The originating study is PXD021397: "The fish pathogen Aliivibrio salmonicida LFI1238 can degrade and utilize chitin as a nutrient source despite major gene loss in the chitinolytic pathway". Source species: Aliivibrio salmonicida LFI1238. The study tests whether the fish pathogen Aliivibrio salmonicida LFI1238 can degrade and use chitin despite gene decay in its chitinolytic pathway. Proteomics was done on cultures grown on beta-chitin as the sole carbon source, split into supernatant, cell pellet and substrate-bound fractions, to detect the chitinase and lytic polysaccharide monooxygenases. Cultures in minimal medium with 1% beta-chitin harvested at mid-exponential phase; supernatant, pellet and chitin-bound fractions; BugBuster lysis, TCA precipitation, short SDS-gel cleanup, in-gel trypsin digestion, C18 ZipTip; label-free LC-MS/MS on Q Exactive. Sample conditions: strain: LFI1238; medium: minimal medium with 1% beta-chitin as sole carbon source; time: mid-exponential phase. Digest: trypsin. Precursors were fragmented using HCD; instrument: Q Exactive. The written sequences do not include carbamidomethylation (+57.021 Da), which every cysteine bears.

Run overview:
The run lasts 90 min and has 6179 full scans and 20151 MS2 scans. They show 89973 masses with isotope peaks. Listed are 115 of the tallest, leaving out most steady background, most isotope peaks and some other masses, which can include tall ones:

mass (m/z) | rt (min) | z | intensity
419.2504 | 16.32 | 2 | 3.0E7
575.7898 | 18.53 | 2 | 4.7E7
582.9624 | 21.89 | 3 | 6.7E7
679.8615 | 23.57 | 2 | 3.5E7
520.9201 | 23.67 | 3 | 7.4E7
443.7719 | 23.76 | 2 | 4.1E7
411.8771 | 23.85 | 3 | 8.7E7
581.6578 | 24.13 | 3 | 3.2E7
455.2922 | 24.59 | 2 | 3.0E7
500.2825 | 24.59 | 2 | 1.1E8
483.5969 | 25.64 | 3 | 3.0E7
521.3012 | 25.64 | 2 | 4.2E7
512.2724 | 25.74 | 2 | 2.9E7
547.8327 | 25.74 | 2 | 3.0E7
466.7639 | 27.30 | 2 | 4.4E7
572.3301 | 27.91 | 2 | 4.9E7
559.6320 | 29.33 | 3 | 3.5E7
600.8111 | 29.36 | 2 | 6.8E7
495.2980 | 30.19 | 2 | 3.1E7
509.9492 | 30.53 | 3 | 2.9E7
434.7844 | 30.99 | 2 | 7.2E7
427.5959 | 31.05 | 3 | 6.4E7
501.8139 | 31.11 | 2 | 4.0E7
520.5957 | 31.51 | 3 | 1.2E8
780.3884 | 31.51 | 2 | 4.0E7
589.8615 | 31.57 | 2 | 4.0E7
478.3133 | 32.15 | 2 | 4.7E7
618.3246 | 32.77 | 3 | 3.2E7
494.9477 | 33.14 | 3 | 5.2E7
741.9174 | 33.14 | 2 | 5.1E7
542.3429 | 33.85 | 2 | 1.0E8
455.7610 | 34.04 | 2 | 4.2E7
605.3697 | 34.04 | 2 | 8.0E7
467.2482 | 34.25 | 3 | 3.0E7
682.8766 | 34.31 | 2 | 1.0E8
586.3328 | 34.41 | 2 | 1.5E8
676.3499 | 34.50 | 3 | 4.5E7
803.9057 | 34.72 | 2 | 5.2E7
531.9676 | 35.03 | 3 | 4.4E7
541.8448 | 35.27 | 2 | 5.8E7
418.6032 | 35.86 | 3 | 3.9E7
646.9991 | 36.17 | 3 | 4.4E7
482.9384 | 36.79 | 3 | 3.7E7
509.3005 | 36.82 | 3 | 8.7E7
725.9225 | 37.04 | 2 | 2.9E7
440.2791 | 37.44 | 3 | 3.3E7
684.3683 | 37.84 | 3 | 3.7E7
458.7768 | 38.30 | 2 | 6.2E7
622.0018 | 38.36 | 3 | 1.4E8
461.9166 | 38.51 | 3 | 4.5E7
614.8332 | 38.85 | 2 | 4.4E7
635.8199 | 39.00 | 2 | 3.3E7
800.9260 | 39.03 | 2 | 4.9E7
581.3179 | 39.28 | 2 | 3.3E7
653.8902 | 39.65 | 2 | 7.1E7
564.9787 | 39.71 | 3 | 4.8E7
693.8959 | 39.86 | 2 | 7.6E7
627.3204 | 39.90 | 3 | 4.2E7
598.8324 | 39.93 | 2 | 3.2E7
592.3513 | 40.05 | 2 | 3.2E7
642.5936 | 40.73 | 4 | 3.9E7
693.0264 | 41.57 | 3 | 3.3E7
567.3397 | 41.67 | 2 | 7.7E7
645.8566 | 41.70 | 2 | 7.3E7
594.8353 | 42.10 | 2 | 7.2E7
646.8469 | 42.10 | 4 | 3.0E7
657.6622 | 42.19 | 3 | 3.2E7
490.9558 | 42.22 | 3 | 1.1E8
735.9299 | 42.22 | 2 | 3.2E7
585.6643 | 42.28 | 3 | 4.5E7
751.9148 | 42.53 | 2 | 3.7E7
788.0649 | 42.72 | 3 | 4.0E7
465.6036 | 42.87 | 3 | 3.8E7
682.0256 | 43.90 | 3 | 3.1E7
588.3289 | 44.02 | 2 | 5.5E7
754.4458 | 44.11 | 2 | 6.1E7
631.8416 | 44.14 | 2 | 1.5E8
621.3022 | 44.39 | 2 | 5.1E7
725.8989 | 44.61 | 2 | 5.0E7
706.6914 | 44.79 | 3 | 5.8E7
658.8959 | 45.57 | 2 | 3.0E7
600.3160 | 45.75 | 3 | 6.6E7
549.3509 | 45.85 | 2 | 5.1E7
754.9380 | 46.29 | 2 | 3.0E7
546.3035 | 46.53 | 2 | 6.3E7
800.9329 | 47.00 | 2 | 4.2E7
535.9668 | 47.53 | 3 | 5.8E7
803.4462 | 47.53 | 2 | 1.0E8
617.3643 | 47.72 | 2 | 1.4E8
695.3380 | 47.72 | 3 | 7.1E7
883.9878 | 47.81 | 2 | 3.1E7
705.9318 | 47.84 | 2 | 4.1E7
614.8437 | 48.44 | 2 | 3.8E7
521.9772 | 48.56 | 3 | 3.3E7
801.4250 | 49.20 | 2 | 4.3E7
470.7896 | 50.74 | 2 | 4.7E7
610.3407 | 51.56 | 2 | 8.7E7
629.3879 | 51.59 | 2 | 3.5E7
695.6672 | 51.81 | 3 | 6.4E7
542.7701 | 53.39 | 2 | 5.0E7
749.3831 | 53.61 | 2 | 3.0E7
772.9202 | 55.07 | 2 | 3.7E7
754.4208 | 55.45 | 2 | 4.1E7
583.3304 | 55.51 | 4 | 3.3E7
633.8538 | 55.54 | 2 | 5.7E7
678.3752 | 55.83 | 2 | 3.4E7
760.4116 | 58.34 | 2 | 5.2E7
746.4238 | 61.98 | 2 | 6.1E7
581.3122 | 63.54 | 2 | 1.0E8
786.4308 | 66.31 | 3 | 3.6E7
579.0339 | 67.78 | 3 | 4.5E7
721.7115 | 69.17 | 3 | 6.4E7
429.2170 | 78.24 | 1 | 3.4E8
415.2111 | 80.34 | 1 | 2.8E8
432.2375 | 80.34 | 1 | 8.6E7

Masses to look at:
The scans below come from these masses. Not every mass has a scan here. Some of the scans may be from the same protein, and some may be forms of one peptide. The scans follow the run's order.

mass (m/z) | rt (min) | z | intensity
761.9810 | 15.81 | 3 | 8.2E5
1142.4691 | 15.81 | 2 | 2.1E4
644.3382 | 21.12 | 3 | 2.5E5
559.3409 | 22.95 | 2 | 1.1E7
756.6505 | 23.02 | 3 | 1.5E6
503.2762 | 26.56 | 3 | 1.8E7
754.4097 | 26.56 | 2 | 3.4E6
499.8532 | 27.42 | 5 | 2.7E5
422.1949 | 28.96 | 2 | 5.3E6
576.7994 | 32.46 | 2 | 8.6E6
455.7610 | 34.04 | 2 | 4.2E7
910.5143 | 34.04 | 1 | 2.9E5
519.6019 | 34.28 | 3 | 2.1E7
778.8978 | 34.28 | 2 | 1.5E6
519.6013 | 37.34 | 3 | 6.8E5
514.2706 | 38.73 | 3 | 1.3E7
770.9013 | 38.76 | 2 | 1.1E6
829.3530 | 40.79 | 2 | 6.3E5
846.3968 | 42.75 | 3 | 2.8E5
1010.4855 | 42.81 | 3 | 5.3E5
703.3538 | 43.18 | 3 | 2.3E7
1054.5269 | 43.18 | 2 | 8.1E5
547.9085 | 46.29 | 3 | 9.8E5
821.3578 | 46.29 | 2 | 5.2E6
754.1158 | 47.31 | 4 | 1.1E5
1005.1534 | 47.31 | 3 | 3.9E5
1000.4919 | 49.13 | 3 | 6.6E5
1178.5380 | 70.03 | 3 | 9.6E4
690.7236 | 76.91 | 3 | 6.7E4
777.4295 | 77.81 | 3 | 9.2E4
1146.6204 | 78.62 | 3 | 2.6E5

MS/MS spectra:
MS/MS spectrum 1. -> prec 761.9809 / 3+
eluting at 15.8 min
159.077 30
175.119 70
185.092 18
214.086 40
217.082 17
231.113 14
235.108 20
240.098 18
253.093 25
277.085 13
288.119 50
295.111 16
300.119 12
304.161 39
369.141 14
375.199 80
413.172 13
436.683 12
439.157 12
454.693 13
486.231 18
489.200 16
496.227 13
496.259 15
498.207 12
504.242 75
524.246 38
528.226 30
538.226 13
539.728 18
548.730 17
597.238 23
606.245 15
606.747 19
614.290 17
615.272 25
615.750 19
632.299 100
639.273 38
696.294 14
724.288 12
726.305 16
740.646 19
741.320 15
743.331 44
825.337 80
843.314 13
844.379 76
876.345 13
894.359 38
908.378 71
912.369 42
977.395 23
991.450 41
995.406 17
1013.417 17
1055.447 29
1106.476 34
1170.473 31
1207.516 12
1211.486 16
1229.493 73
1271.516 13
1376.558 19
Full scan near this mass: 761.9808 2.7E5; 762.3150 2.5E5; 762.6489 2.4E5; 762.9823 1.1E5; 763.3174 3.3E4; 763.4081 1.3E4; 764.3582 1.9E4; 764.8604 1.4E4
Labelled peaks: y1 (175.119), y2 (304.161), y3 (375.199), y4 (504.242), y5 (632.299), y7 (908.378), y7++ (454.693), y8 (1055.447), y8++ (528.226), y9 (1170.473), y10 (1271.516), b2 (159.077), b3 (288.119), b5 (524.246), b6 (639.273), b7 (696.294), b8 (825.337), b8++ (413.172), b9 (912.369), b10 (1013.417), b12 (1229.493), b13 (1376.558), y4-H2O (486.231), y5-H2O (614.290), y5-NH3 (615.272), y6-H2O (743.331), y7-CH4SO (844.379), y8-CH4SO (991.450), y8-CH4SO++ (496.227), y9-CH4SO (1106.476), y10-CH4SO (1207.516), b9-H2O (894.359), b10-H2O (995.406), b10-H2O++ (498.207), b11-H2O++ (548.730), b12-H2O (1211.486), b12-H2O++ (606.245), prec-CH4SO+++ (740.646), int. ES (217.082), int. HD (253.093), int. M[Oxidation]E (277.085), int. FM[Oxidation] (295.111), int. HDGE (439.157), b12-H2O++ isotope (606.747)
Hits: {"TGEVHDGESTTDFM[Oxidation]EQEAER": "firm, 99%"}
Protein: Elongation factor G (fusA, B6ENH1)

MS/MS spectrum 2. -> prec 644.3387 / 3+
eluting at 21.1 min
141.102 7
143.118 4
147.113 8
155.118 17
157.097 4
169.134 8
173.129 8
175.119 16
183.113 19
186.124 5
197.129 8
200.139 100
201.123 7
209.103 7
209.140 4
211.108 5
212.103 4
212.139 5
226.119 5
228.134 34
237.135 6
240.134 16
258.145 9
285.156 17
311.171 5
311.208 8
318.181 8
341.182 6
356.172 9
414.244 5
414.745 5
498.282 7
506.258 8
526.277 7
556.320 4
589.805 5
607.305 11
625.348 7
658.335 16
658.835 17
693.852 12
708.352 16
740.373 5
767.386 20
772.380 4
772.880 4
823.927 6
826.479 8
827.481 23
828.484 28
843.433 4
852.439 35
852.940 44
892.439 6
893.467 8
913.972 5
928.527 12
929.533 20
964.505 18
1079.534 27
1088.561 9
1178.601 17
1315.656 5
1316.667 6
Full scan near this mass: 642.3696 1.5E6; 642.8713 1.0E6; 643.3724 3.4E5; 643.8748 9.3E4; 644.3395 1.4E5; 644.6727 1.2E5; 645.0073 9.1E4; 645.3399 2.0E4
Labelled peaks: y1 (175.119), y4 (506.258), y5 (607.305), y6 (708.352), y8 (893.467), y9 (964.505), y10 (1079.534), y11 (1178.601), y11++ (589.805), y12 (1315.656), y12++ (658.335), y13++ (693.852), y14++ (767.386), y15++ (823.927), y16++ (852.439), b2 (228.134), b3 (285.156), y16-H2O++ (843.433), b2-NH3 (211.108), a2 (200.139), int. GK (186.124), int. AH (209.103), int. HV-CO (209.140), int. HV (237.135), int. GIF (318.181), int. FAH (356.172), y12++ isotope (658.835), y16++ isotope (852.940), y12 isotope (1316.667)
Hits: {"NIGIFAHVDAGKTTTTER": "firm, 99%"}
Protein: Elongation factor G (fusA, B6ENH1)

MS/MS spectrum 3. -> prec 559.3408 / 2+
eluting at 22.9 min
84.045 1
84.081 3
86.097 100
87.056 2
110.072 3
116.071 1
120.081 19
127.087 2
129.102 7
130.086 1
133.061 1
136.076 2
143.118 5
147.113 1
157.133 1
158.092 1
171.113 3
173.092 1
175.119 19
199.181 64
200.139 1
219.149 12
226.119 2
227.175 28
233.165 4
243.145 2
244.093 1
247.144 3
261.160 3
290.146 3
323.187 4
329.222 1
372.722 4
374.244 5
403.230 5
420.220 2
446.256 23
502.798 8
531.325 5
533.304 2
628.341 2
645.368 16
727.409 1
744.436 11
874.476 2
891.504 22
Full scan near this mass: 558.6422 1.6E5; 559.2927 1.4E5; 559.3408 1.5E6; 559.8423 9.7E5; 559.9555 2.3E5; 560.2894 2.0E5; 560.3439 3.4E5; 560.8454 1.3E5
Labelled peaks: y1 (175.119), y2 (290.146), y3 (403.230), y4 (531.325), y5 (645.368), y5++ (323.187), y6 (744.436), y6++ (372.722), y7 (891.504), y7++ (446.256), y8++ (502.798), b2 (227.175), b3 (374.244), y1-NH3 (158.092), y5-NH3 (628.341), y6-NH3 (727.409), y7-NH3 (874.476), a2 (199.181), int. FV-CO (219.149), int. IF-CO (233.165), int. NK (243.145), int. FV (247.144), int. IF (261.160), immonium K-NH3 (84.081), immonium L/I (86.097), immonium N (87.056), immonium F (120.081)
Hits: {"IIFVNKLDR": "firm, 99%"}
Protein: Elongation factor G (fusA, B6ENH1)

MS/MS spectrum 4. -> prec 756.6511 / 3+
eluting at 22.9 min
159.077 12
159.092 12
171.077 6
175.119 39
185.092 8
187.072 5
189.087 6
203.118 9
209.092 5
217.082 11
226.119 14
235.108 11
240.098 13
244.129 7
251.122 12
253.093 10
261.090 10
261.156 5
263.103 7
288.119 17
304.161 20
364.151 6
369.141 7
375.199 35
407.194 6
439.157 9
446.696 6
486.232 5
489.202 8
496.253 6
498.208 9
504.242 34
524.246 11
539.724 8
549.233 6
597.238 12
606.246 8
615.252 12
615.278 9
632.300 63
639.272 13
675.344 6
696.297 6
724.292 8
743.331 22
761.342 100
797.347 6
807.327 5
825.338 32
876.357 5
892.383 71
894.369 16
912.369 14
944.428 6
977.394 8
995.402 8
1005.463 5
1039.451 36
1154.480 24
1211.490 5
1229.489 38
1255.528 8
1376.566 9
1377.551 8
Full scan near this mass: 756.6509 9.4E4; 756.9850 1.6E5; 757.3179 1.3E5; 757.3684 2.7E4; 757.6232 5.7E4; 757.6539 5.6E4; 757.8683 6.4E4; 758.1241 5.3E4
Compared with scan 1, the neutral mass is about 15.99 Da lighter. The peaks in common include scan 1's b9, b12, b13, y1, y2, y3, y4 and y5. Shifted by that mass, divided by the ion's charge: that scan's y7 to 892.383, y7++ to 446.696, y8 to 1039.451, y9 to 1154.480, y10 to 1255.528.
Labelled peaks: y1 (175.119), y2 (304.161), y3 (375.199), y4 (504.242), y5 (632.300), y6 (761.342), y7 (892.383), y7++ (446.696), y8 (1039.451), y9 (1154.480), y10 (1255.528), b2 (159.077), b3 (288.119), b5 (524.246), b6 (639.272), b7 (696.297), b8 (825.338), b9 (912.369), b12 (1229.489), b12++ (615.252), b13 (1376.566), y4-H2O (486.232), y5-NH3 (615.278), y6-H2O (743.331), b8-H2O (807.327), b10-H2O (995.402), b10-H2O++ (498.208), b12-H2O (1211.490), b12-H2O++ (606.246), a5 (496.253), a8 (797.347), int. ST-H2O (171.077), int. GE (187.072), int. ST (189.087), int. ES (217.082), int. DF-CO (235.108), int. HD (253.093), int. ME (261.090), int. DF (263.103), int. TDF (364.151), int. HDGE (439.157)
Hits: {"TGEVHDGESTTDFMEQEAER": "firm, 99%"}
Protein: Elongation factor G (fusA, B6ENH1)

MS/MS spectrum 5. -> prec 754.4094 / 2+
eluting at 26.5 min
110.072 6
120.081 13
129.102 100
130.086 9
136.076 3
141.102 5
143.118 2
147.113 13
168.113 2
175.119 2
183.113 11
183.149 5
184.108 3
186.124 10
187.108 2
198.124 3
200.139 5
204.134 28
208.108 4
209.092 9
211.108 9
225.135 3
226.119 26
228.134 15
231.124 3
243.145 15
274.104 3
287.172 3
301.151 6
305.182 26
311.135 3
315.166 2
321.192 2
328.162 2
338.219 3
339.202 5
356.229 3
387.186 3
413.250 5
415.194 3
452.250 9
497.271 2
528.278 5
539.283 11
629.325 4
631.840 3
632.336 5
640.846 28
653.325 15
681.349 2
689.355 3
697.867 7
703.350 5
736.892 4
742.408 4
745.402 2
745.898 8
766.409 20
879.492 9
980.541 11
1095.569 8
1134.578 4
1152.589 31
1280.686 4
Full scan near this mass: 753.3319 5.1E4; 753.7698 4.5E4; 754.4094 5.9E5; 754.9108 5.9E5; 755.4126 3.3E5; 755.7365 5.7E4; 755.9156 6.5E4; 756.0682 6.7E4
Labelled peaks: y1 (147.113), y2 (204.134), y3 (305.182), y4 (452.250), y5 (539.283), y6 (653.325), y7 (766.409), y8 (879.492), y9 (980.541), y10 (1095.569), y11 (1152.589), y12 (1280.686), y12++ (640.846), y13++ (697.867), b2 (228.134), b3 (356.229), b4 (413.250), b5 (528.278), b6 (629.325), b7 (742.408), y1-H2O (129.102), y1-NH3 (130.086), y2-H2O (186.124), y2-NH3 (187.108), y3-H2O (287.172), y11-H2O (1134.578), y12-H2O++ (631.840), y12-NH3++ (632.336), y13-NH3++ (689.355), b2-NH3 (211.108), b3-H2O (338.219), b3-NH3 (339.202), a2 (200.139), prec-H2O++ (745.402), prec-NH3++ (745.898), int. NK (243.145), int. GDT (274.104), int. KGD (301.151), int. LNS (315.166), int. GDTI (387.186), int. NKGD (415.194), immonium F (120.081)
Hits: {"LNKGDTILNSFTGK": "firm, 99%"}
Protein: Elongation factor G (fusA, B6ENH1)

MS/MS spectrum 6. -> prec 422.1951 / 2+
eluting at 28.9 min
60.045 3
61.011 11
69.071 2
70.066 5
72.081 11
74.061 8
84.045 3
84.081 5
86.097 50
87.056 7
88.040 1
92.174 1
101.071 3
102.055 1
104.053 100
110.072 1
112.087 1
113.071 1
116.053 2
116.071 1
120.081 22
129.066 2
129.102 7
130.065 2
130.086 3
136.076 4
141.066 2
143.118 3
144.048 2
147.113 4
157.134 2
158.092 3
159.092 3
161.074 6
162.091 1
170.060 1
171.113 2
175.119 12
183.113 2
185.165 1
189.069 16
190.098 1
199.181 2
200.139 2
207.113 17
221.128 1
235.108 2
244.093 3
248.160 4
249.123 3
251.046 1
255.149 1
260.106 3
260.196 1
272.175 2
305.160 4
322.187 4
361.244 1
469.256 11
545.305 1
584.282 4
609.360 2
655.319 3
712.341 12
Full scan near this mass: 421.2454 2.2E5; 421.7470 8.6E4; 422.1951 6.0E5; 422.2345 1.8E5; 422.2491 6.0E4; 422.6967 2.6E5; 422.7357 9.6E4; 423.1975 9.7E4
Labelled peaks: y1 (175.119), y2 (322.187), y3 (469.256), y4 (584.282), y5 (655.319), y6 (712.341), b2 (189.069), b3 (260.106), y1-NH3 (158.092), y2-NH3 (305.160), a2 (161.074), int. GA-CO (101.071), int. GA (129.066), int. GAD (244.093), immonium D (88.040), immonium M (104.053), immonium R-NH3 (112.087), immonium F (120.081)
Hits: {"MGADFFR": "firm, 99%"}
Protein: Elongation factor G (fusA, B6ENH1)

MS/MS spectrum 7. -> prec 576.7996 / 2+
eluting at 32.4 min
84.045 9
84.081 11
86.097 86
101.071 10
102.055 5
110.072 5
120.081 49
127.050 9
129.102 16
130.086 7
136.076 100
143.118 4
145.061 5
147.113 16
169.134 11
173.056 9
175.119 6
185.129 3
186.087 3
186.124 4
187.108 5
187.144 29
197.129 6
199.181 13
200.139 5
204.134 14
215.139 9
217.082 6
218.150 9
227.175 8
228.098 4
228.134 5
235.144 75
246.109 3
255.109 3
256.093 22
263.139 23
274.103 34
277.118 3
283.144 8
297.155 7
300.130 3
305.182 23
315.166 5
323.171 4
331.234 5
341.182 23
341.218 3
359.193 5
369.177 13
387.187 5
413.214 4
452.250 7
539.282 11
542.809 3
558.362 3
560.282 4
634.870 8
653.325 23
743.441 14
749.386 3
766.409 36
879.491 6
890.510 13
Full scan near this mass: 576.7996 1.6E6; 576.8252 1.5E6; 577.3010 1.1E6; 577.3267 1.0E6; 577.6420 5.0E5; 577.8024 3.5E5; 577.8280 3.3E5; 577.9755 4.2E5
Compared with scan 5, the neutral mass is about 355.22 Da lighter. Recurring here: that scan's y1, y2, y3, y4, y5, y6, y7 and y8. Shifted by that mass: scan 5's b5 to 173.056 (b2 here), b6 to 274.103 (b3 here), b7 to 387.187 (b4 here).
Labelled peaks: y1 (147.113), y2 (204.134), y3 (305.182), y4 (452.250), y5 (539.282), y6 (653.325), y7 (766.409), y8 (879.491), b2 (173.056), b3 (274.103), b4 (387.187), y1-H2O (129.102), y1-NH3 (130.086), y2-H2O (186.124), y2-NH3 (187.108), y7-NH3 (749.386), b3-H2O (256.093), b4-H2O (369.177), a2 (145.061), a3 (246.109), a4 (359.193), int. TI-CO (187.144), int. TI-H2O (197.129), int. IL-CO (199.181), int. LN-CO (200.139), int. TI (215.139), int. DT (217.082), int. IL (227.175), int. LN (228.134), int. LNS-H2O (297.155), int. LNS (315.166), int. ILN (341.218), immonium K-NH3 (84.081), immonium L/I (86.097), immonium F (120.081)
Hits: {"GDTILNSFTGK": "firm, 99%"}
Protein: Elongation factor G (fusA, B6ENH1)
Another precursor seems to contribute: VYFGQNLIAK, charge 2, m/z 576.82; its peaks: y2 (218.150), b2 (263.139), y3 (331.234), y5 (558.362), y7 (743.441), y8 (890.510)

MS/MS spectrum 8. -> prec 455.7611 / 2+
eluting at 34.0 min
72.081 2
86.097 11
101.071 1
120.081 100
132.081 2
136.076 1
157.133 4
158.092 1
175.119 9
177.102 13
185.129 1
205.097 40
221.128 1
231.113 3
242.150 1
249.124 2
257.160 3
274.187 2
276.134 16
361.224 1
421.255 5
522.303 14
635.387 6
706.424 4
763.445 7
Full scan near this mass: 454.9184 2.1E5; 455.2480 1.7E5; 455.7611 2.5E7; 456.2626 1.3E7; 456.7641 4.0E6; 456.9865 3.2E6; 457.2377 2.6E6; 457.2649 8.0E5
Labelled peaks: y1 (175.119), y2 (274.187), y3 (421.255), y4 (522.303), y5 (635.387), y6 (706.424), y7 (763.445), b2 (205.097), b3 (276.134), y1-NH3 (158.092), y2-NH3 (257.160), a2 (177.102), int. AL-CO (157.133), int. AL (185.129), int. TF-CO (221.128), int. TF-H2O (231.113), int. GAL (242.150), int. TF (249.124), immonium V (72.081), immonium L/I (86.097), immonium F (120.081)
Hits: {"FGALTFVR": "firm, 99%"}
Protein: Elongation factor G (fusA, B6ENH1)

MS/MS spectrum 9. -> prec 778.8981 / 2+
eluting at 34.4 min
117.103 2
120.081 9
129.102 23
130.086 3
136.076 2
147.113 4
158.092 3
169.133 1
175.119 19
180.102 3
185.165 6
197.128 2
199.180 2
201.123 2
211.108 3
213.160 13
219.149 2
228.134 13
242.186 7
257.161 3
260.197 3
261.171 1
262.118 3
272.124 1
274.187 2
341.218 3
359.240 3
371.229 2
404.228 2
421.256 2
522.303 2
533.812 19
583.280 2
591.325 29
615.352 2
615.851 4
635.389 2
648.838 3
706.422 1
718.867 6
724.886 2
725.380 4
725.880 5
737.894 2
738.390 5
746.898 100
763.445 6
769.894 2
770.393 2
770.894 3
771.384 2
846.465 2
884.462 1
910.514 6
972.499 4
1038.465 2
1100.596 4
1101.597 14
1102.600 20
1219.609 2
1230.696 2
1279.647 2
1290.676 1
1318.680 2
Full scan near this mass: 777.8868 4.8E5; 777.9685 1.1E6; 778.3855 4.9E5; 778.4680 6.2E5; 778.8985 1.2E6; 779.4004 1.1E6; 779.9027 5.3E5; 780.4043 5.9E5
Relative to scan 8, this peptide measures about 646.27 Da heavier. Recurring here: scan 8's y1, y2, y3, y4, y5, y6 and y7.
Labelled peaks: y1 (175.119), y2 (274.187), y3 (421.256), y4 (522.303), y5 (635.389), y6 (706.422), y7 (763.445), y8 (910.514), y9++ (533.812), y10++ (591.325), y11++ (648.838), y1-NH3 (158.092), y2-NH3 (257.161), y3-NH3 (404.228), y11-NH3 (1279.647), b2-CH4SO (197.128), b5-CH4SO (583.280), b11-CH4SO (1219.609), b12-CH4SO (1318.680), prec-CH4SO++ (746.898), prec-H2O++ (769.894), immonium F (120.081), prec-H2O++ isotope (770.393), prec-H2O++ 2nd isotope (770.894)
Hits: {"IM[Oxidation]DDRFGALTFVR": "firm, 99%"}
Protein: Elongation factor G (fusA, B6ENH1)

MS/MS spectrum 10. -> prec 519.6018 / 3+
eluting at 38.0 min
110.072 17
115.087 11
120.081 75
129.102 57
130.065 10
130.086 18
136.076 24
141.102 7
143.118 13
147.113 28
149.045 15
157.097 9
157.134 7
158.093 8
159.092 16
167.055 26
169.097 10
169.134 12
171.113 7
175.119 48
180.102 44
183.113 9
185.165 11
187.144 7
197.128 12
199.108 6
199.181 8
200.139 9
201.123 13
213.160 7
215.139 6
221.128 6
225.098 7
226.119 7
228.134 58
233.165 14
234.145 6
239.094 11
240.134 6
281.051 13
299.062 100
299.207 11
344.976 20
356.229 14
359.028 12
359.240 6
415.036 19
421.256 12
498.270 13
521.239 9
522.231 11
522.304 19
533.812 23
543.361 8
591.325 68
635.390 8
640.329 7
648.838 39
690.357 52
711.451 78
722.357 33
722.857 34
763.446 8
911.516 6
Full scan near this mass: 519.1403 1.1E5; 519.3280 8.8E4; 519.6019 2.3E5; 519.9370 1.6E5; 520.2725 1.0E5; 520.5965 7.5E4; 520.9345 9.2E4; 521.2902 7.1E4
The same neutral mass as scan 9, at another charge, but 4 min later. The peaks in common include that scan's y1, y3, y4, y5, y7, y9++, y10++ and y11++.
Labelled peaks: y1 (175.119), y3 (421.256), y4 (522.304), y5 (635.390), y7 (763.446), y9++ (533.812), y10++ (591.325), y11++ (648.838), y12++ (722.357), y1-NH3 (158.093), y11-NH3++ (640.329), y12-CH4SO++ (690.357), b2-CH4SO (197.128), prec-CH4SO+++ (498.270), immonium F (120.081), y12++ isotope (722.857)
Hits: {"IM[Oxidation]DDRFGALTFVR": "firm, 99%"}
Protein: Elongation factor G (fusA, B6ENH1)

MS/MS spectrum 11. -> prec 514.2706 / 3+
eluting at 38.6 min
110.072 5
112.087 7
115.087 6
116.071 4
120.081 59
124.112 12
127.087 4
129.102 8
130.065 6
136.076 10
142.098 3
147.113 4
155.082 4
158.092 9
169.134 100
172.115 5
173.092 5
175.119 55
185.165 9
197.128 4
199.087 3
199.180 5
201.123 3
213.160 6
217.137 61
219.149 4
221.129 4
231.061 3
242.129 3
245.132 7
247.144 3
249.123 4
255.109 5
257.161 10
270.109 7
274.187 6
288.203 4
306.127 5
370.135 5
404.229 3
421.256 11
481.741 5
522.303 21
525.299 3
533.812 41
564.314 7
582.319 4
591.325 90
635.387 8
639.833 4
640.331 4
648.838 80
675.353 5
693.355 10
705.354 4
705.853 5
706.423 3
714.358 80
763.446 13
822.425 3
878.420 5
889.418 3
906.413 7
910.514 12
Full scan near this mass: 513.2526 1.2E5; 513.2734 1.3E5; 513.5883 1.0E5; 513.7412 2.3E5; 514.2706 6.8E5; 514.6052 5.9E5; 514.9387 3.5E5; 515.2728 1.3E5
Compared with scan 9, this peptide measures about 15.99 Da lighter. Shared peaks include that scan's y4, y5, y6, y7, y8, y9++, y10++ and y11++.
Labelled peaks: y1 (175.119), y2 (274.187), y3 (421.256), y4 (522.303), y5 (635.387), y6 (706.423), y7 (763.446), y8 (910.514), y9++ (533.812), y10++ (591.325), y11++ (648.838), y12++ (714.358), b2 (245.132), b8 (906.413), y1-NH3 (158.092), y2-NH3 (257.161), y3-NH3 (404.229), y9-NH3++ (525.299), y10-H2O++ (582.319), y11-H2O++ (639.833), y11-NH3++ (640.331), y12-H2O++ (705.354), a2 (217.137), a8 (878.420), int. FV-CO (219.149), int. TF-CO (221.129), int. DD (231.061), int. FV (247.144), int. TF (249.123), immonium R-NH3 (112.087), immonium F (120.081), y12-H2O++ isotope (705.853)
Hits: {"IMDDRFGALTFVR": "firm, 99%"}
Protein: Elongation factor G (fusA, B6ENH1)

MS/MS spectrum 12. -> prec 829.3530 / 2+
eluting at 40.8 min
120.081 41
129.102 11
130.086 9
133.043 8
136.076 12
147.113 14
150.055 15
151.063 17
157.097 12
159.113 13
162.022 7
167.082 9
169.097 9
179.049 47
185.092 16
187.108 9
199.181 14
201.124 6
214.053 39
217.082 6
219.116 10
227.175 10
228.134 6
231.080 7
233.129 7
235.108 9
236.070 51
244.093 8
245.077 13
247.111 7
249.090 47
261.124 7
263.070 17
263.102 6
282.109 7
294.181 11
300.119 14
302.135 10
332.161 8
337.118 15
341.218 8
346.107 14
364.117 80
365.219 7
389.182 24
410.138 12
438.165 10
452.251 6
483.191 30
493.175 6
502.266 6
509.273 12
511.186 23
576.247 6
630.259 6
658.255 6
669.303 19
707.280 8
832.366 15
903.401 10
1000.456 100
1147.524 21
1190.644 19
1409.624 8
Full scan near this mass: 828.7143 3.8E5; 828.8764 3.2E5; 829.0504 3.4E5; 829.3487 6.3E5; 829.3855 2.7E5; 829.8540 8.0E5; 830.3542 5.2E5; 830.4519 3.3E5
Labelled peaks: y1 (147.113), y2 (294.181), y3 (365.219), y4 (452.251), y5 (509.273), y6 (669.303), y7 (832.366), y8 (903.401), y9 (1000.456), y10 (1147.524), y12 (1409.624), b2 (249.090), b3 (364.117), b4 (511.186), b5 (658.255), y1-H2O (129.102), y1-NH3 (130.086), b2-CH4SO (185.092), b2-H2O (231.080), b3-CH4SO (300.119), b3-H2O (346.107), b4-H2O (493.175), a4 (483.191), a5 (630.259), int. PA (169.097), int. AY (235.108), int. M[Oxidation]D (263.070), int. DF (263.102), int. PAY (332.161), int. M[Oxidation]DF (410.138), immonium F (120.081), immonium C(cam) (133.043), immonium Y (136.076)
Hits: {"TM[Oxidation]DFFPAYCGSAFK": "firm, 99%"}
Protein: Elongation factor G (fusA, B6ENH1)

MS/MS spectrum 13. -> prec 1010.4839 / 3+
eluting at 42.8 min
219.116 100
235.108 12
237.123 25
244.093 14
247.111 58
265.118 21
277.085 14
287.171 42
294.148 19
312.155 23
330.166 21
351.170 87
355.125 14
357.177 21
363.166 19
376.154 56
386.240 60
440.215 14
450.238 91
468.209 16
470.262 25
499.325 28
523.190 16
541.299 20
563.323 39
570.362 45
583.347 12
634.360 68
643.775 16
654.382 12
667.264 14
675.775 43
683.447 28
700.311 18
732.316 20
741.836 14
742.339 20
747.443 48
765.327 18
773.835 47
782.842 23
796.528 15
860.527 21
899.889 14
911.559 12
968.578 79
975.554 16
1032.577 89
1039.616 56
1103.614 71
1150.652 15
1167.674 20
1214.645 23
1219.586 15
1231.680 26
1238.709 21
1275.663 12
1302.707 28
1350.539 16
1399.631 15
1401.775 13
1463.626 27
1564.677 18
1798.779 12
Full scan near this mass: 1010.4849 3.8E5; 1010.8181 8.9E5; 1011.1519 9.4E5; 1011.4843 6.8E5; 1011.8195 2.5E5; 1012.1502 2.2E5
Labelled peaks: y2 (294.148), y3 (351.170), y4 (450.238), y5 (563.323), y6 (634.360), y7 (747.443), y8 (860.527), y9 (975.554), y10 (1032.577), y11 (1103.614), y12 (1231.680), y13 (1302.707), b4 (523.190), b11 (1350.539), b11++ (675.775), b12 (1463.626), b12++ (732.316), b13 (1564.677), b13++ (782.842), b15 (1798.779), b15++ (899.889), y3-CH4SO (287.171), y4-CH4SO (386.240), y5-CH4SO (499.325), y6-CH4SO (570.362), y7-CH4SO (683.447), y8-CH4SO (796.528), y9-CH4SO (911.559), y10-CH4SO (968.578), y11-CH4SO (1039.616), y12-CH4SO (1167.674), y12-NH3 (1214.645), y13-CH4SO (1238.709), y14-CH4SO (1401.775), b11-NH3++ (667.264), b13-H2O++ (773.835), int. YA (235.108), int. TY-CO (237.123), int. NE (244.093), int. TY (265.118), int. NEL (357.177), int. YAQ (363.166)
Hits: {"MVEM[Dioxidation]QANDRNELTYAQAGDIIAIVGM[Oxidation]K": "tentative, 55%", "M[Dioxidation]VEMQANDRNELTYAQAGDIIAIVGM[Oxidation]K": "speculative, 35%"}
Positional isomers that this scan does not fully resolve.
Protein: Elongation factor G (fusA, B6ENH1)

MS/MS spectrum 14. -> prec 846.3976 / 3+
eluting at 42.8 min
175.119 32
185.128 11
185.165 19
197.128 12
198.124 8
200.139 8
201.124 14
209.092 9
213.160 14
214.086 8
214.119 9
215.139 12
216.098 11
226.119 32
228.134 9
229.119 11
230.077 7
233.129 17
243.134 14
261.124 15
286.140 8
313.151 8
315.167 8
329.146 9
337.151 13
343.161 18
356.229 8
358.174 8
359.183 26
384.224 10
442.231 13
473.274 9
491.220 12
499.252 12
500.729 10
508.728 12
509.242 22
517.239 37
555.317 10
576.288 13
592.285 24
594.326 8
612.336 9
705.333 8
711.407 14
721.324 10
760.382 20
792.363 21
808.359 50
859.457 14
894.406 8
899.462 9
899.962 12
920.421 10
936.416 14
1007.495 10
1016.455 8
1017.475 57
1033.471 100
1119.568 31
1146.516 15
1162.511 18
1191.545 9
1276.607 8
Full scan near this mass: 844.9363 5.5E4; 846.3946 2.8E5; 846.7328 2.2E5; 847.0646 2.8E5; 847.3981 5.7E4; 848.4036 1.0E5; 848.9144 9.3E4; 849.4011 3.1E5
Labelled peaks: y1 (175.119), y4 (592.285), y5 (721.324), y6 (808.359), y7 (936.416), y8 (1033.471), y8++ (517.239), y9 (1162.511), b2 (213.160), b5 (442.231), b6 (555.317), b7 (612.336), b8 (711.407), b14 (1276.607), y2-H2O (359.183), y8-NH3++ (508.728), b7-H2O (594.326), a2 (185.165), int. GGV (214.119), int. GGI (228.134), int. DGG (230.077), int. LDG (286.140), int. PQS (313.151), int. LDGG (343.161)
Hits: {"VLDGGIGVFCGSGGVEPQSETNW[Oxidation]R": "fair, 75%", "anything else": "speculative, 25%"}
Protein: Elongation factor G (fusA, B6ENH1), if the peptide is right

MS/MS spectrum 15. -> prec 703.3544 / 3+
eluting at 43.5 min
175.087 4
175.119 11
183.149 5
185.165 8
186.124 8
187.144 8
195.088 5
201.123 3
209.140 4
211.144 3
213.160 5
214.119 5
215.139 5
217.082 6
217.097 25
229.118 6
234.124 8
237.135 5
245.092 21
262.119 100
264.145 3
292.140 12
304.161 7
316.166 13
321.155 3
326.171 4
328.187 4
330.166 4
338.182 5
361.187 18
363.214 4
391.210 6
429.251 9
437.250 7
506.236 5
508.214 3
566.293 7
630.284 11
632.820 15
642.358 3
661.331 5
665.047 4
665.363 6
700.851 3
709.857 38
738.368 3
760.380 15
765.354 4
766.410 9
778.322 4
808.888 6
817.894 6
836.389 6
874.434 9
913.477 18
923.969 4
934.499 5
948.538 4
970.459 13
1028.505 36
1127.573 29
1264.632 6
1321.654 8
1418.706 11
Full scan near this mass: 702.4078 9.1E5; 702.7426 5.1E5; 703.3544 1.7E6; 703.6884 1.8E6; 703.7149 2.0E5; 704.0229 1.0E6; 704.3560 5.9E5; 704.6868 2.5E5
Labelled peaks: y1 (175.119), y2 (338.182), y3 (437.250), y4 (566.293), y5 (665.363), y6 (766.410), y7 (913.477), y8 (1028.505), y9 (1127.573), y10 (1264.632), y10++ (632.820), y11 (1321.654), y11++ (661.331), y12 (1418.706), y12++ (709.857), y13++ (760.380), y14++ (817.894), y15++ (874.434), y16++ (923.969), b2 (262.119), b3 (361.187), y2-NH3 (321.155), y12-H2O++ (700.851), y14-H2O++ (808.888), b2-NH3 (245.092), a2 (234.124), int. VI-CO (185.165), int. NV-CO (186.124), int. GH (195.088), int. TV (201.123), int. HV-CO (209.140), int. VI (213.160), int. NV (214.119), int. DT (217.082), int. ID (229.118), int. HV (237.135), int. PGH (292.140), int. VID (328.187), int. IDT (330.166), int. PGHV (391.210), int. PGHVD (506.236)
Hits: {"FNVIDTPGHVDFTVEVYR": "firm, 99%"}
Protein: Elongation factor G (fusA, B6ENH1)

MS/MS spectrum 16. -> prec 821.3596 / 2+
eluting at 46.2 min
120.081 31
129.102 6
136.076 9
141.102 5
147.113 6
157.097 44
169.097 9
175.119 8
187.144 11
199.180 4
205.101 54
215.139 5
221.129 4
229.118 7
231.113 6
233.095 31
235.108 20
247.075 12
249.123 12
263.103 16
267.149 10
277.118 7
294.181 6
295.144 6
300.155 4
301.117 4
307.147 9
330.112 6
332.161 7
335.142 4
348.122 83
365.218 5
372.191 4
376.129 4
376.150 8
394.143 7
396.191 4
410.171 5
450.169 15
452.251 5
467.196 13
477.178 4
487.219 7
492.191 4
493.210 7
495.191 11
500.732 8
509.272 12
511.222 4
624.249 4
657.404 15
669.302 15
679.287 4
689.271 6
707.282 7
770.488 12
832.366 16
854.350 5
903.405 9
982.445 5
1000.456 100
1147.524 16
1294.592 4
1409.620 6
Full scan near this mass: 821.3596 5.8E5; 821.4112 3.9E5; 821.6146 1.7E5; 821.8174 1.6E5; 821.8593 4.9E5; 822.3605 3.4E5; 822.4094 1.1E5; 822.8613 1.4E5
Relative to scan 12, the neutral mass is about 15.99 Da lighter. Recurring here: scan 12's y4, y5, y6, y7, y8, y9, y10 and y12. Moved by the same mass: scan 12's b3 to 348.122, b4 to 495.191.
Labelled peaks: y1 (147.113), y2 (294.181), y3 (365.218), y4 (452.251), y5 (509.272), y6 (669.302), y7 (832.366), y8 (903.405), y9 (1000.456), y9++ (500.732), y10 (1147.524), y11 (1294.592), y12 (1409.620), b2 (233.095), b3 (348.122), b4 (495.191), y1-H2O (129.102), y9-H2O (982.445), b3-H2O (330.112), b4-H2O (477.178), b5-H2O (624.249), a2 (205.101), a4 (467.196), int. PA-CO (141.102), int. PA (169.097), int. AY (235.108), int. MD (247.075), int. DF (263.103), int. FF-CO (267.149), int. FF (295.144), int. PAY (332.161), int. CGSA (376.129), int. MDF (394.143), int. DFF (410.171), int. PAYC (492.191), immonium F (120.081), immonium Y (136.076)
Hits: {"TMDFFPAYCGSAFK": "firm, 99%"}
Protein: Elongation factor G (fusA, B6ENH1)

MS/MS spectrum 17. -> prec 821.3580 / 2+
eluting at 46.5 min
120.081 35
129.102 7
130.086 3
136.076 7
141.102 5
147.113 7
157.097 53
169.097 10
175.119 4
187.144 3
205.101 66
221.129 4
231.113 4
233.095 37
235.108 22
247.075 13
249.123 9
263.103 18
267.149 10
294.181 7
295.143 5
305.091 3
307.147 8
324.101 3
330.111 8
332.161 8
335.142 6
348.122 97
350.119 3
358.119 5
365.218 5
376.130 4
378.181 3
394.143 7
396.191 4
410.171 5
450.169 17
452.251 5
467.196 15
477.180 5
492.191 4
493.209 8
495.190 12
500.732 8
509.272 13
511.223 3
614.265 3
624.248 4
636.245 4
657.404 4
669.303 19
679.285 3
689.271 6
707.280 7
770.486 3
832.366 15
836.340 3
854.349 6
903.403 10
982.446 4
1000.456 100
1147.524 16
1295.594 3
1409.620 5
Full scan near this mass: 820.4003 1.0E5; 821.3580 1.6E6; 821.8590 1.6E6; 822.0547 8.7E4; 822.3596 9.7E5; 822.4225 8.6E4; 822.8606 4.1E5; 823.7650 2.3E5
The same precursor as scan 16 and at about the same time. Shared peaks include that scan's y5, y6, y7, y8, y9, y9++, y10 and y12.
Labelled peaks: y1 (147.113), y2 (294.181), y3 (365.218), y4 (452.251), y5 (509.272), y6 (669.303), y7 (832.366), y8 (903.403), y9 (1000.456), y9++ (500.732), y10 (1147.524), y12 (1409.620), b2 (233.095), b3 (348.122), b4 (495.190), y1-H2O (129.102), y1-NH3 (130.086), y9-H2O (982.446), b3-H2O (330.111), b4-H2O (477.180), b5-H2O (624.248), a2 (205.101), a4 (467.196), int. PA-CO (141.102), int. PA (169.097), int. AY (235.108), int. MD (247.075), int. DF (263.103), int. FF-CO (267.149), int. FF (295.143), int. CGS (305.091), int. YC (324.101), int. PAY (332.161), int. CGSA (376.130), int. MDF (394.143), int. DFF (410.171), int. PAYC (492.191), int. PAYCGS (636.245), immonium F (120.081), immonium Y (136.076)
Hits: {"TMDFFPAYCGSAFK": "firm, 99%"}
Protein: Elongation factor G (fusA, B6ENH1)

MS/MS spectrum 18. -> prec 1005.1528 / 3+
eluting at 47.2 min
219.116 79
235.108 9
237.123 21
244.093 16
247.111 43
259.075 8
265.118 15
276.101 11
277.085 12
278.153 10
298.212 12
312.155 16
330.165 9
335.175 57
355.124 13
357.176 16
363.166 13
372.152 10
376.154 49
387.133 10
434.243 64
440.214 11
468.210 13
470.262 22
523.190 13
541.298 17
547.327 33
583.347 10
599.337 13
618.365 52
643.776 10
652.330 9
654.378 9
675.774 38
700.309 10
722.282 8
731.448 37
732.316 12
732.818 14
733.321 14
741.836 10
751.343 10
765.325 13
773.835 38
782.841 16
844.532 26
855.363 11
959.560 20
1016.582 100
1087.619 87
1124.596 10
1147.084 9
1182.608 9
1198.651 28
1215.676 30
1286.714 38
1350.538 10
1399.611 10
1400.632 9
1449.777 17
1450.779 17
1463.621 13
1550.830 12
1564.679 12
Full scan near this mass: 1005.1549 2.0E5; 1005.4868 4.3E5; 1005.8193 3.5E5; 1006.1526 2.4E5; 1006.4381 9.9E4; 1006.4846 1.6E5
Labelled peaks: y2 (278.153), y3 (335.175), y4 (434.243), y5 (547.327), y6 (618.365), y7 (731.448), y8 (844.532), y9 (959.560), y10 (1016.582), y11 (1087.619), y12 (1215.676), y13 (1286.714), y14 (1449.777), y15 (1550.830), b2 (247.111), b3 (376.154), b4 (523.190), b6 (722.282), b11 (1350.538), b11++ (675.774), b12 (1463.621), b12++ (732.316), b13 (1564.679), b13++ (782.841), y12-NH3 (1198.651), y12-H2O++ (599.337), b3-CH4SO (312.155), b13-H2O++ (773.835), b14-H2O++ (855.363), a2 (219.116), int. YA (235.108), int. TY-CO (237.123), int. NE (244.093), int. EM[Oxidation]-H2O (259.075), int. TY (265.118), int. M[Oxidation]Q (276.101), int. EM[Oxidation] (277.085), int. IIA (298.212), int. NEL (357.176), int. YAQ (363.166), int. QAGD (372.152), b12++ isotope (732.818), b12++ 2nd isotope (733.321), y14 isotope (1450.779)
Hits: {"M[Oxidation]VEM[Oxidation]QANDRNELTYAQAGDIIAIVGMK": "firm, 99%"}
Protein: Elongation factor G (fusA, B6ENH1)

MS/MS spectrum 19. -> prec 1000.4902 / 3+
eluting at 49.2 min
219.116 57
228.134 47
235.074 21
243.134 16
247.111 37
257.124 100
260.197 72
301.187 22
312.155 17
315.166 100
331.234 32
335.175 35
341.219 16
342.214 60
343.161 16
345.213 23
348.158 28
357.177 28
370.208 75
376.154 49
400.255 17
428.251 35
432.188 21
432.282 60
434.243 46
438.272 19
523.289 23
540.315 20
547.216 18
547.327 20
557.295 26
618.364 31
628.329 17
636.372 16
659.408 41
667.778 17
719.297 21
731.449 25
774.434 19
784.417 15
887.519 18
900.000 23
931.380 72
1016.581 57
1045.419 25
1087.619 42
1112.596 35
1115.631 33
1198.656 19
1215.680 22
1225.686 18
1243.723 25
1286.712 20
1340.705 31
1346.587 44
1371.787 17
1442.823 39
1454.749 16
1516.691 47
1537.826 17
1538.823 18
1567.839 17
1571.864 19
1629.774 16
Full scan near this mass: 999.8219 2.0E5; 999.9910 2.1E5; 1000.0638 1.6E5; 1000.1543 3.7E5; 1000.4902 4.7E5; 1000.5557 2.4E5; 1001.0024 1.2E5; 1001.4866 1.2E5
Labelled peaks: y3 (335.175), y4 (434.243), y5 (547.327), y6 (618.364), y7 (731.449), y10 (1016.581), y11 (1087.619), y12 (1215.680), y13 (1286.712), b2 (247.111), b3 (376.154), b11++ (667.778), y12-NH3 (1198.656), b3-CH4SO (312.155), a2 (219.116), a3 (348.158), int. QAG (257.124), int. AIVG (341.219), int. NEL (357.177)
Hits: {"M[Oxidation]VEMQANDRNELTYAQAGDIIAIVGMK selected as M+2": "good, 90%"}
Protein: Elongation factor G (fusA, B6ENH1)

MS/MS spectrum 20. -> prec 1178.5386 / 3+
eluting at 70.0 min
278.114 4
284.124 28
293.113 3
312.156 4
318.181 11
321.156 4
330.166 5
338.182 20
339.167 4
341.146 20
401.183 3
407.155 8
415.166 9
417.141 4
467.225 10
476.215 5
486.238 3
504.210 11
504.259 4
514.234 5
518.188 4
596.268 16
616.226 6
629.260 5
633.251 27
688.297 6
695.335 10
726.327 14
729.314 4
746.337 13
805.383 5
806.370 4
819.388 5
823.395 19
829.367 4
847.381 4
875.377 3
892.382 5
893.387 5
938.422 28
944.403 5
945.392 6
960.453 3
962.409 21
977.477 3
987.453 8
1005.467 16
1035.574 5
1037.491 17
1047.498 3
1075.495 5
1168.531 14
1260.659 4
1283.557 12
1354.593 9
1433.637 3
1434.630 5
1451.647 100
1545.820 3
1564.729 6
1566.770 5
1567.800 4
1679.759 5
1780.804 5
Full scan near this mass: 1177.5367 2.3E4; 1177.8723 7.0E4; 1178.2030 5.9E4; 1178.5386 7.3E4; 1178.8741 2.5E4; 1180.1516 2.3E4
Labelled peaks: y2 (338.182), y3 (467.225), y4 (596.268), y5 (695.335), y6 (823.395), y7 (938.422), y8 (1037.491), y9 (1168.531), y10 (1283.557), y11 (1354.593), y12 (1451.647), y12++ (726.327), y13 (1564.729), y14 (1679.759), y15 (1780.804), b3 (318.181), b4 (504.259), b8 (892.382), b9 (1005.467), y2-NH3 (321.156), y5-H2O++ (339.167), y6-H2O (805.383), y6-NH3 (806.370), y12-H2O (1433.637), y12-NH3 (1434.630), b9-H2O (987.453), a9 (977.477), int. NY (278.114), int. PAD (284.124), int. YE (293.113), int. ITD-H2O (312.156), int. ITD (330.166), int. PEN (341.146), int. VWD (401.183), int. ENY (407.155), int. PADM (415.166), int. WDD (417.141), int. PENY (504.210), int. PADMV (514.234), int. WDDT (518.188), int. PADMVD (629.260), int. PENYE (633.251), int. PENYEI (746.337), b8 isotope (893.387)
Hits: {"AFVWDDTGLPENYEITDIPADMVDQVEEYR selected as M+3": "good, 85%", "AFVWDDTGLPEN[Deamidated]YEITDIPADMVDQVEEYR selected as M+2": "speculative, 15%"}
A deamidated peptide is hard to tell from a heavier isotope of the unmodified one.
Protein: Elongation factor G (fusA, B6ENH1)

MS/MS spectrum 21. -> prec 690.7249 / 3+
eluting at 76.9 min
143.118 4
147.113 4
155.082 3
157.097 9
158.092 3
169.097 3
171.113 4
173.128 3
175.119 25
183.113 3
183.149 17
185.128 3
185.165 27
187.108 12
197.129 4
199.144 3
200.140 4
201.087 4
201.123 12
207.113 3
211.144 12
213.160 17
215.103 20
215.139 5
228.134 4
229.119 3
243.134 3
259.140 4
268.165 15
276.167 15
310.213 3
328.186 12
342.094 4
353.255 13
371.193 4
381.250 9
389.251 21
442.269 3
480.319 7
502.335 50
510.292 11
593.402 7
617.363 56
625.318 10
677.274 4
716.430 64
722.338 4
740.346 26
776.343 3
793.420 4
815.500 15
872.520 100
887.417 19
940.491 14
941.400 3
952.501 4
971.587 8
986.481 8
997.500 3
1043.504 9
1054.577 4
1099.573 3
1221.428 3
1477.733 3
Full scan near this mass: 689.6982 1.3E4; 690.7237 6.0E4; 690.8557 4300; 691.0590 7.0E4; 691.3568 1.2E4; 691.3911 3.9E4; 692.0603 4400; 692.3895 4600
Labelled peaks: y1 (175.119), y2 (276.167), y3 (389.251), y4 (502.335), y5 (617.363), y6 (716.430), y7 (815.500), y8 (872.520), y9 (971.587), b2 (213.160), b3 (310.213), b5 (480.319), b6 (593.402), b9 (952.501), b10 (1099.573), y1-NH3 (158.092), y2-NH3 (259.140), a2 (185.165), int. IG-CO (143.118), int. VG (157.097), int. IG (171.113), int. LP-CO (183.149), int. VD-CO (187.108), int. LT-H2O (197.129), int. VV (199.144), int. DL-CO (201.123), int. LP (211.144), int. VD (215.103), int. LT (215.139), int. DL (229.119), int. IE (243.134), int. PIG (268.165), int. VDL (328.186), int. GVVD (371.193), int. LPIG (381.250), int. PIGIE (510.292), int. PIGIED (625.318)
Hits: {"VLPIGIEDDFVGVVDLLTR": "firm, 99%"}
Protein: Elongation factor G (fusA, B6ENH1)

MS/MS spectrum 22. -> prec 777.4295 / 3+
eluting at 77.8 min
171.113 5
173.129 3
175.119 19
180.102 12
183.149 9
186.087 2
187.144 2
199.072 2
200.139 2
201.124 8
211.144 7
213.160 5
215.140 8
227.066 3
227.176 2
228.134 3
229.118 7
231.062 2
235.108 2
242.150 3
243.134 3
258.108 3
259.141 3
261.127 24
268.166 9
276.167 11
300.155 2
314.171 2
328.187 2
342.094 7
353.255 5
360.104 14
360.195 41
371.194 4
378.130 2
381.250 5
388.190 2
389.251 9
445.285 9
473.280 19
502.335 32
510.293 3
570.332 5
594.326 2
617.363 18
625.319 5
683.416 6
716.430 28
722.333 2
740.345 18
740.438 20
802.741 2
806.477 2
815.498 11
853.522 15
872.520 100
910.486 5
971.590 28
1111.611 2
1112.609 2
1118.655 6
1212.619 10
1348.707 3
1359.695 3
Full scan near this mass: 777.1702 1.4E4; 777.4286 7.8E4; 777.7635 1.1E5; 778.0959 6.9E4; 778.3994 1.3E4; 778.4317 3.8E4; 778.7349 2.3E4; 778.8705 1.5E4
Relative to scan 21, the neutral mass is about 260.11 Da heavier. Shared peaks include that scan's y2, y3, y4, y5, y6, y7, y8 and y9. Shifted by that mass: that scan's b2 to 473.280 (b4 here), b3 to 570.332 (b5 here), b5 to 740.438 (b7 here), b6 to 853.522 (b8 here), b9 to 1212.619 (b11 here).
Labelled peaks: y1 (175.119), y2 (276.167), y3 (389.251), y4 (502.335), y5 (617.363), y6 (716.430), y7 (815.498), y8 (872.520), y9 (971.590), y10 (1118.655), y12 (1348.707), b2 (261.127), b3 (360.195), b4 (473.280), b5 (570.332), b6 (683.416), b7 (740.438), b8 (853.522), b11 (1212.619), b12 (1359.695), y2-NH3 (259.141), a4 (445.285), int. IG (171.113), int. LP-CO (183.149), int. LT-CO (187.144), int. DL-CO (201.124), int. LP (211.144), int. VL (213.160), int. LT (215.140), int. LL (227.176), int. DL (229.118), int. DD (231.062), int. IE (243.134), int. PIG (268.166), int. GIE (300.155), int. VVD (314.171), int. VDL (328.187), int. EDD-H2O (342.094), int. EDD (360.104), int. GVVD (371.194), int. DDF (378.130), int. LPIG (381.250), int. PIGIE (510.293), int. PIGIED (625.319)
Hits: {"IM[Oxidation]VLPIGIEDDFVGVVDLLTR": "firm, 99%"}
Protein: Elongation factor G (fusA, B6ENH1)

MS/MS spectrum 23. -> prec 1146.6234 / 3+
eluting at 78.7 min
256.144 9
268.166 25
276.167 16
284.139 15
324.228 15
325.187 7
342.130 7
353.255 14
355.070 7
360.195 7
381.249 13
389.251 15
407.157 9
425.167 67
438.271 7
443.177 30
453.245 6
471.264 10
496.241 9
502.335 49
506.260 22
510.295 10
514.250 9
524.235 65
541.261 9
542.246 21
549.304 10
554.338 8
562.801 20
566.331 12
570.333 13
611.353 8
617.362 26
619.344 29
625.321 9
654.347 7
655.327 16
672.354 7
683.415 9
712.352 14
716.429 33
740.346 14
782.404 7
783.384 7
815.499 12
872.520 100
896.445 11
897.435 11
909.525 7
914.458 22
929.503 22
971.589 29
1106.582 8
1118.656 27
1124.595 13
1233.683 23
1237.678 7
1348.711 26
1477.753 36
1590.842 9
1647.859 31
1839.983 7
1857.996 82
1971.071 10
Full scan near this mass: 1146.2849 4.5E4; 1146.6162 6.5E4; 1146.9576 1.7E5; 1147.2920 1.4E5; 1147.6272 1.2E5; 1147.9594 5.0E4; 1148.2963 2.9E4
Against scan 21, the neutral mass is about 1367.70 Da heavier. The peaks in common include scan 21's y2, y3, y4, y5, y6, y7, y8 and y9.
Labelled peaks: y2 (276.167), y3 (389.251), y4 (502.335), y5 (617.362), y6 (716.429), y7 (815.499), y8 (872.520), y9 (971.589), y10 (1118.656), y11 (1233.683), y12 (1348.711), y13 (1477.753), y14 (1590.842), y15 (1647.859), y17 (1857.996), y17++ (929.503), y18 (1971.071), b6 (672.354), b9 (914.458), b11 (1124.595), b12 (1237.678), y17-H2O (1839.983), b3-NH3 (342.130), b4-NH3 (443.177), b5-H2O (541.261), b5-NH3 (542.246), b6-H2O (654.347), b6-NH3 (655.327), b7-NH3 (712.352), b8-H2O (782.404), b8-NH3 (783.384), b9-H2O (896.445), b9-NH3 (897.435), b11-H2O (1106.582), int. PIG (268.166), int. PLI (324.228), int. NPL (325.187), int. LPIG (381.249), int. NPLI (438.271), int. PIGIE (510.295), int. PLIMV (554.338), int. PIGIED (625.321)
Hits: {"QTETVLGANPLIMVLPIGIEDDFVGVVDLLTR": "firm, 99%"}
Protein: Elongation factor G (fusA, B6ENH1)

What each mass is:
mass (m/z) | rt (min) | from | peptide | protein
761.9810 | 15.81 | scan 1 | TGEVHDGESTTDFM[Oxidation]EQEAER | fusA
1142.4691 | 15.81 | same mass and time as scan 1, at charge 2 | TGEVHDGESTTDFM[Oxidation]EQEAER | fusA
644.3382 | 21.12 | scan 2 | NIGIFAHVDAGKTTTTER | fusA
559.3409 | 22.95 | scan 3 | IIFVNKLDR | fusA
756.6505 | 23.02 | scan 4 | TGEVHDGESTTDFMEQEAER | fusA
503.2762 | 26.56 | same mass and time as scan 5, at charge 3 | LNKGDTILNSFTGK | fusA
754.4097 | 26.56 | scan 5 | LNKGDTILNSFTGK | fusA
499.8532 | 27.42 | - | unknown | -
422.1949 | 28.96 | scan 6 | MGADFFR | fusA
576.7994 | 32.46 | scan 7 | GDTILNSFTGK | fusA
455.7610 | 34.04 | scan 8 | FGALTFVR | fusA
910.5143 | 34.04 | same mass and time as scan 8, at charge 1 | FGALTFVR | fusA
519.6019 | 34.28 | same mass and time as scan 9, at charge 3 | IM[Oxidation]DDRFGALTFVR | fusA
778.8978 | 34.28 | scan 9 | IM[Oxidation]DDRFGALTFVR | fusA
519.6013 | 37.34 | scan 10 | IM[Oxidation]DDRFGALTFVR | fusA
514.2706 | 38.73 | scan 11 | IMDDRFGALTFVR | fusA
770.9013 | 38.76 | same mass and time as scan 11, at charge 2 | IMDDRFGALTFVR | fusA
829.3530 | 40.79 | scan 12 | TM[Oxidation]DFFPAYCGSAFK | fusA
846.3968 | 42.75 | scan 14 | VLDGGIGVFCGSGGVEPQSETNW[Oxidation]R (uncertain) | fusA, if the peptide is right
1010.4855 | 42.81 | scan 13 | MVEM[Dioxidation]QANDRNELTYAQAGDIIAIVGM[Oxidation]K (site uncertain) | fusA
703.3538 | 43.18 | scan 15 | FNVIDTPGHVDFTVEVYR | fusA
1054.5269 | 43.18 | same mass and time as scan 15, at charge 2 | FNVIDTPGHVDFTVEVYR | fusA
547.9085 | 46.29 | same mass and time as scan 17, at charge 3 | TMDFFPAYCGSAFK | fusA
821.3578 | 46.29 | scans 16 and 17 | TMDFFPAYCGSAFK | fusA
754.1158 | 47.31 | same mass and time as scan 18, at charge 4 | M[Oxidation]VEM[Oxidation]QANDRNELTYAQAGDIIAIVGMK | fusA
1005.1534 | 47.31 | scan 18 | M[Oxidation]VEM[Oxidation]QANDRNELTYAQAGDIIAIVGMK | fusA
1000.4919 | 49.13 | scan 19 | M[Oxidation]VEMQANDRNELTYAQAGDIIAIVGMK selected as M+2 | fusA
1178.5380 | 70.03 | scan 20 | AFVWDDTGLPENYEITDIPADMVDQVEEYR selected as M+3 | fusA
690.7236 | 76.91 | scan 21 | VLPIGIEDDFVGVVDLLTR | fusA
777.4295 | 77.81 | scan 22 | IM[Oxidation]VLPIGIEDDFVGVVDLLTR | fusA
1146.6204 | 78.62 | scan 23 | QTETVLGANPLIMVLPIGIEDDFVGVVDLLTR | fusA

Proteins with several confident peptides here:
- Scans 1, 2, 3, 4, 5, 6, 7, 8, 9, 10, 11, 12, 13, 15, 16, 17, 18, 19, 20, 21, 22 and 23: 15 peptides of Elongation factor G (fusA, B6ENH1). These scans cover residues 9-26, 37-56, 74-91, 128-143, 147-178, 180-209, 248-261, 314-326, 332-345 and 352-378 of its 694 residues. Scan 14 may belong here too.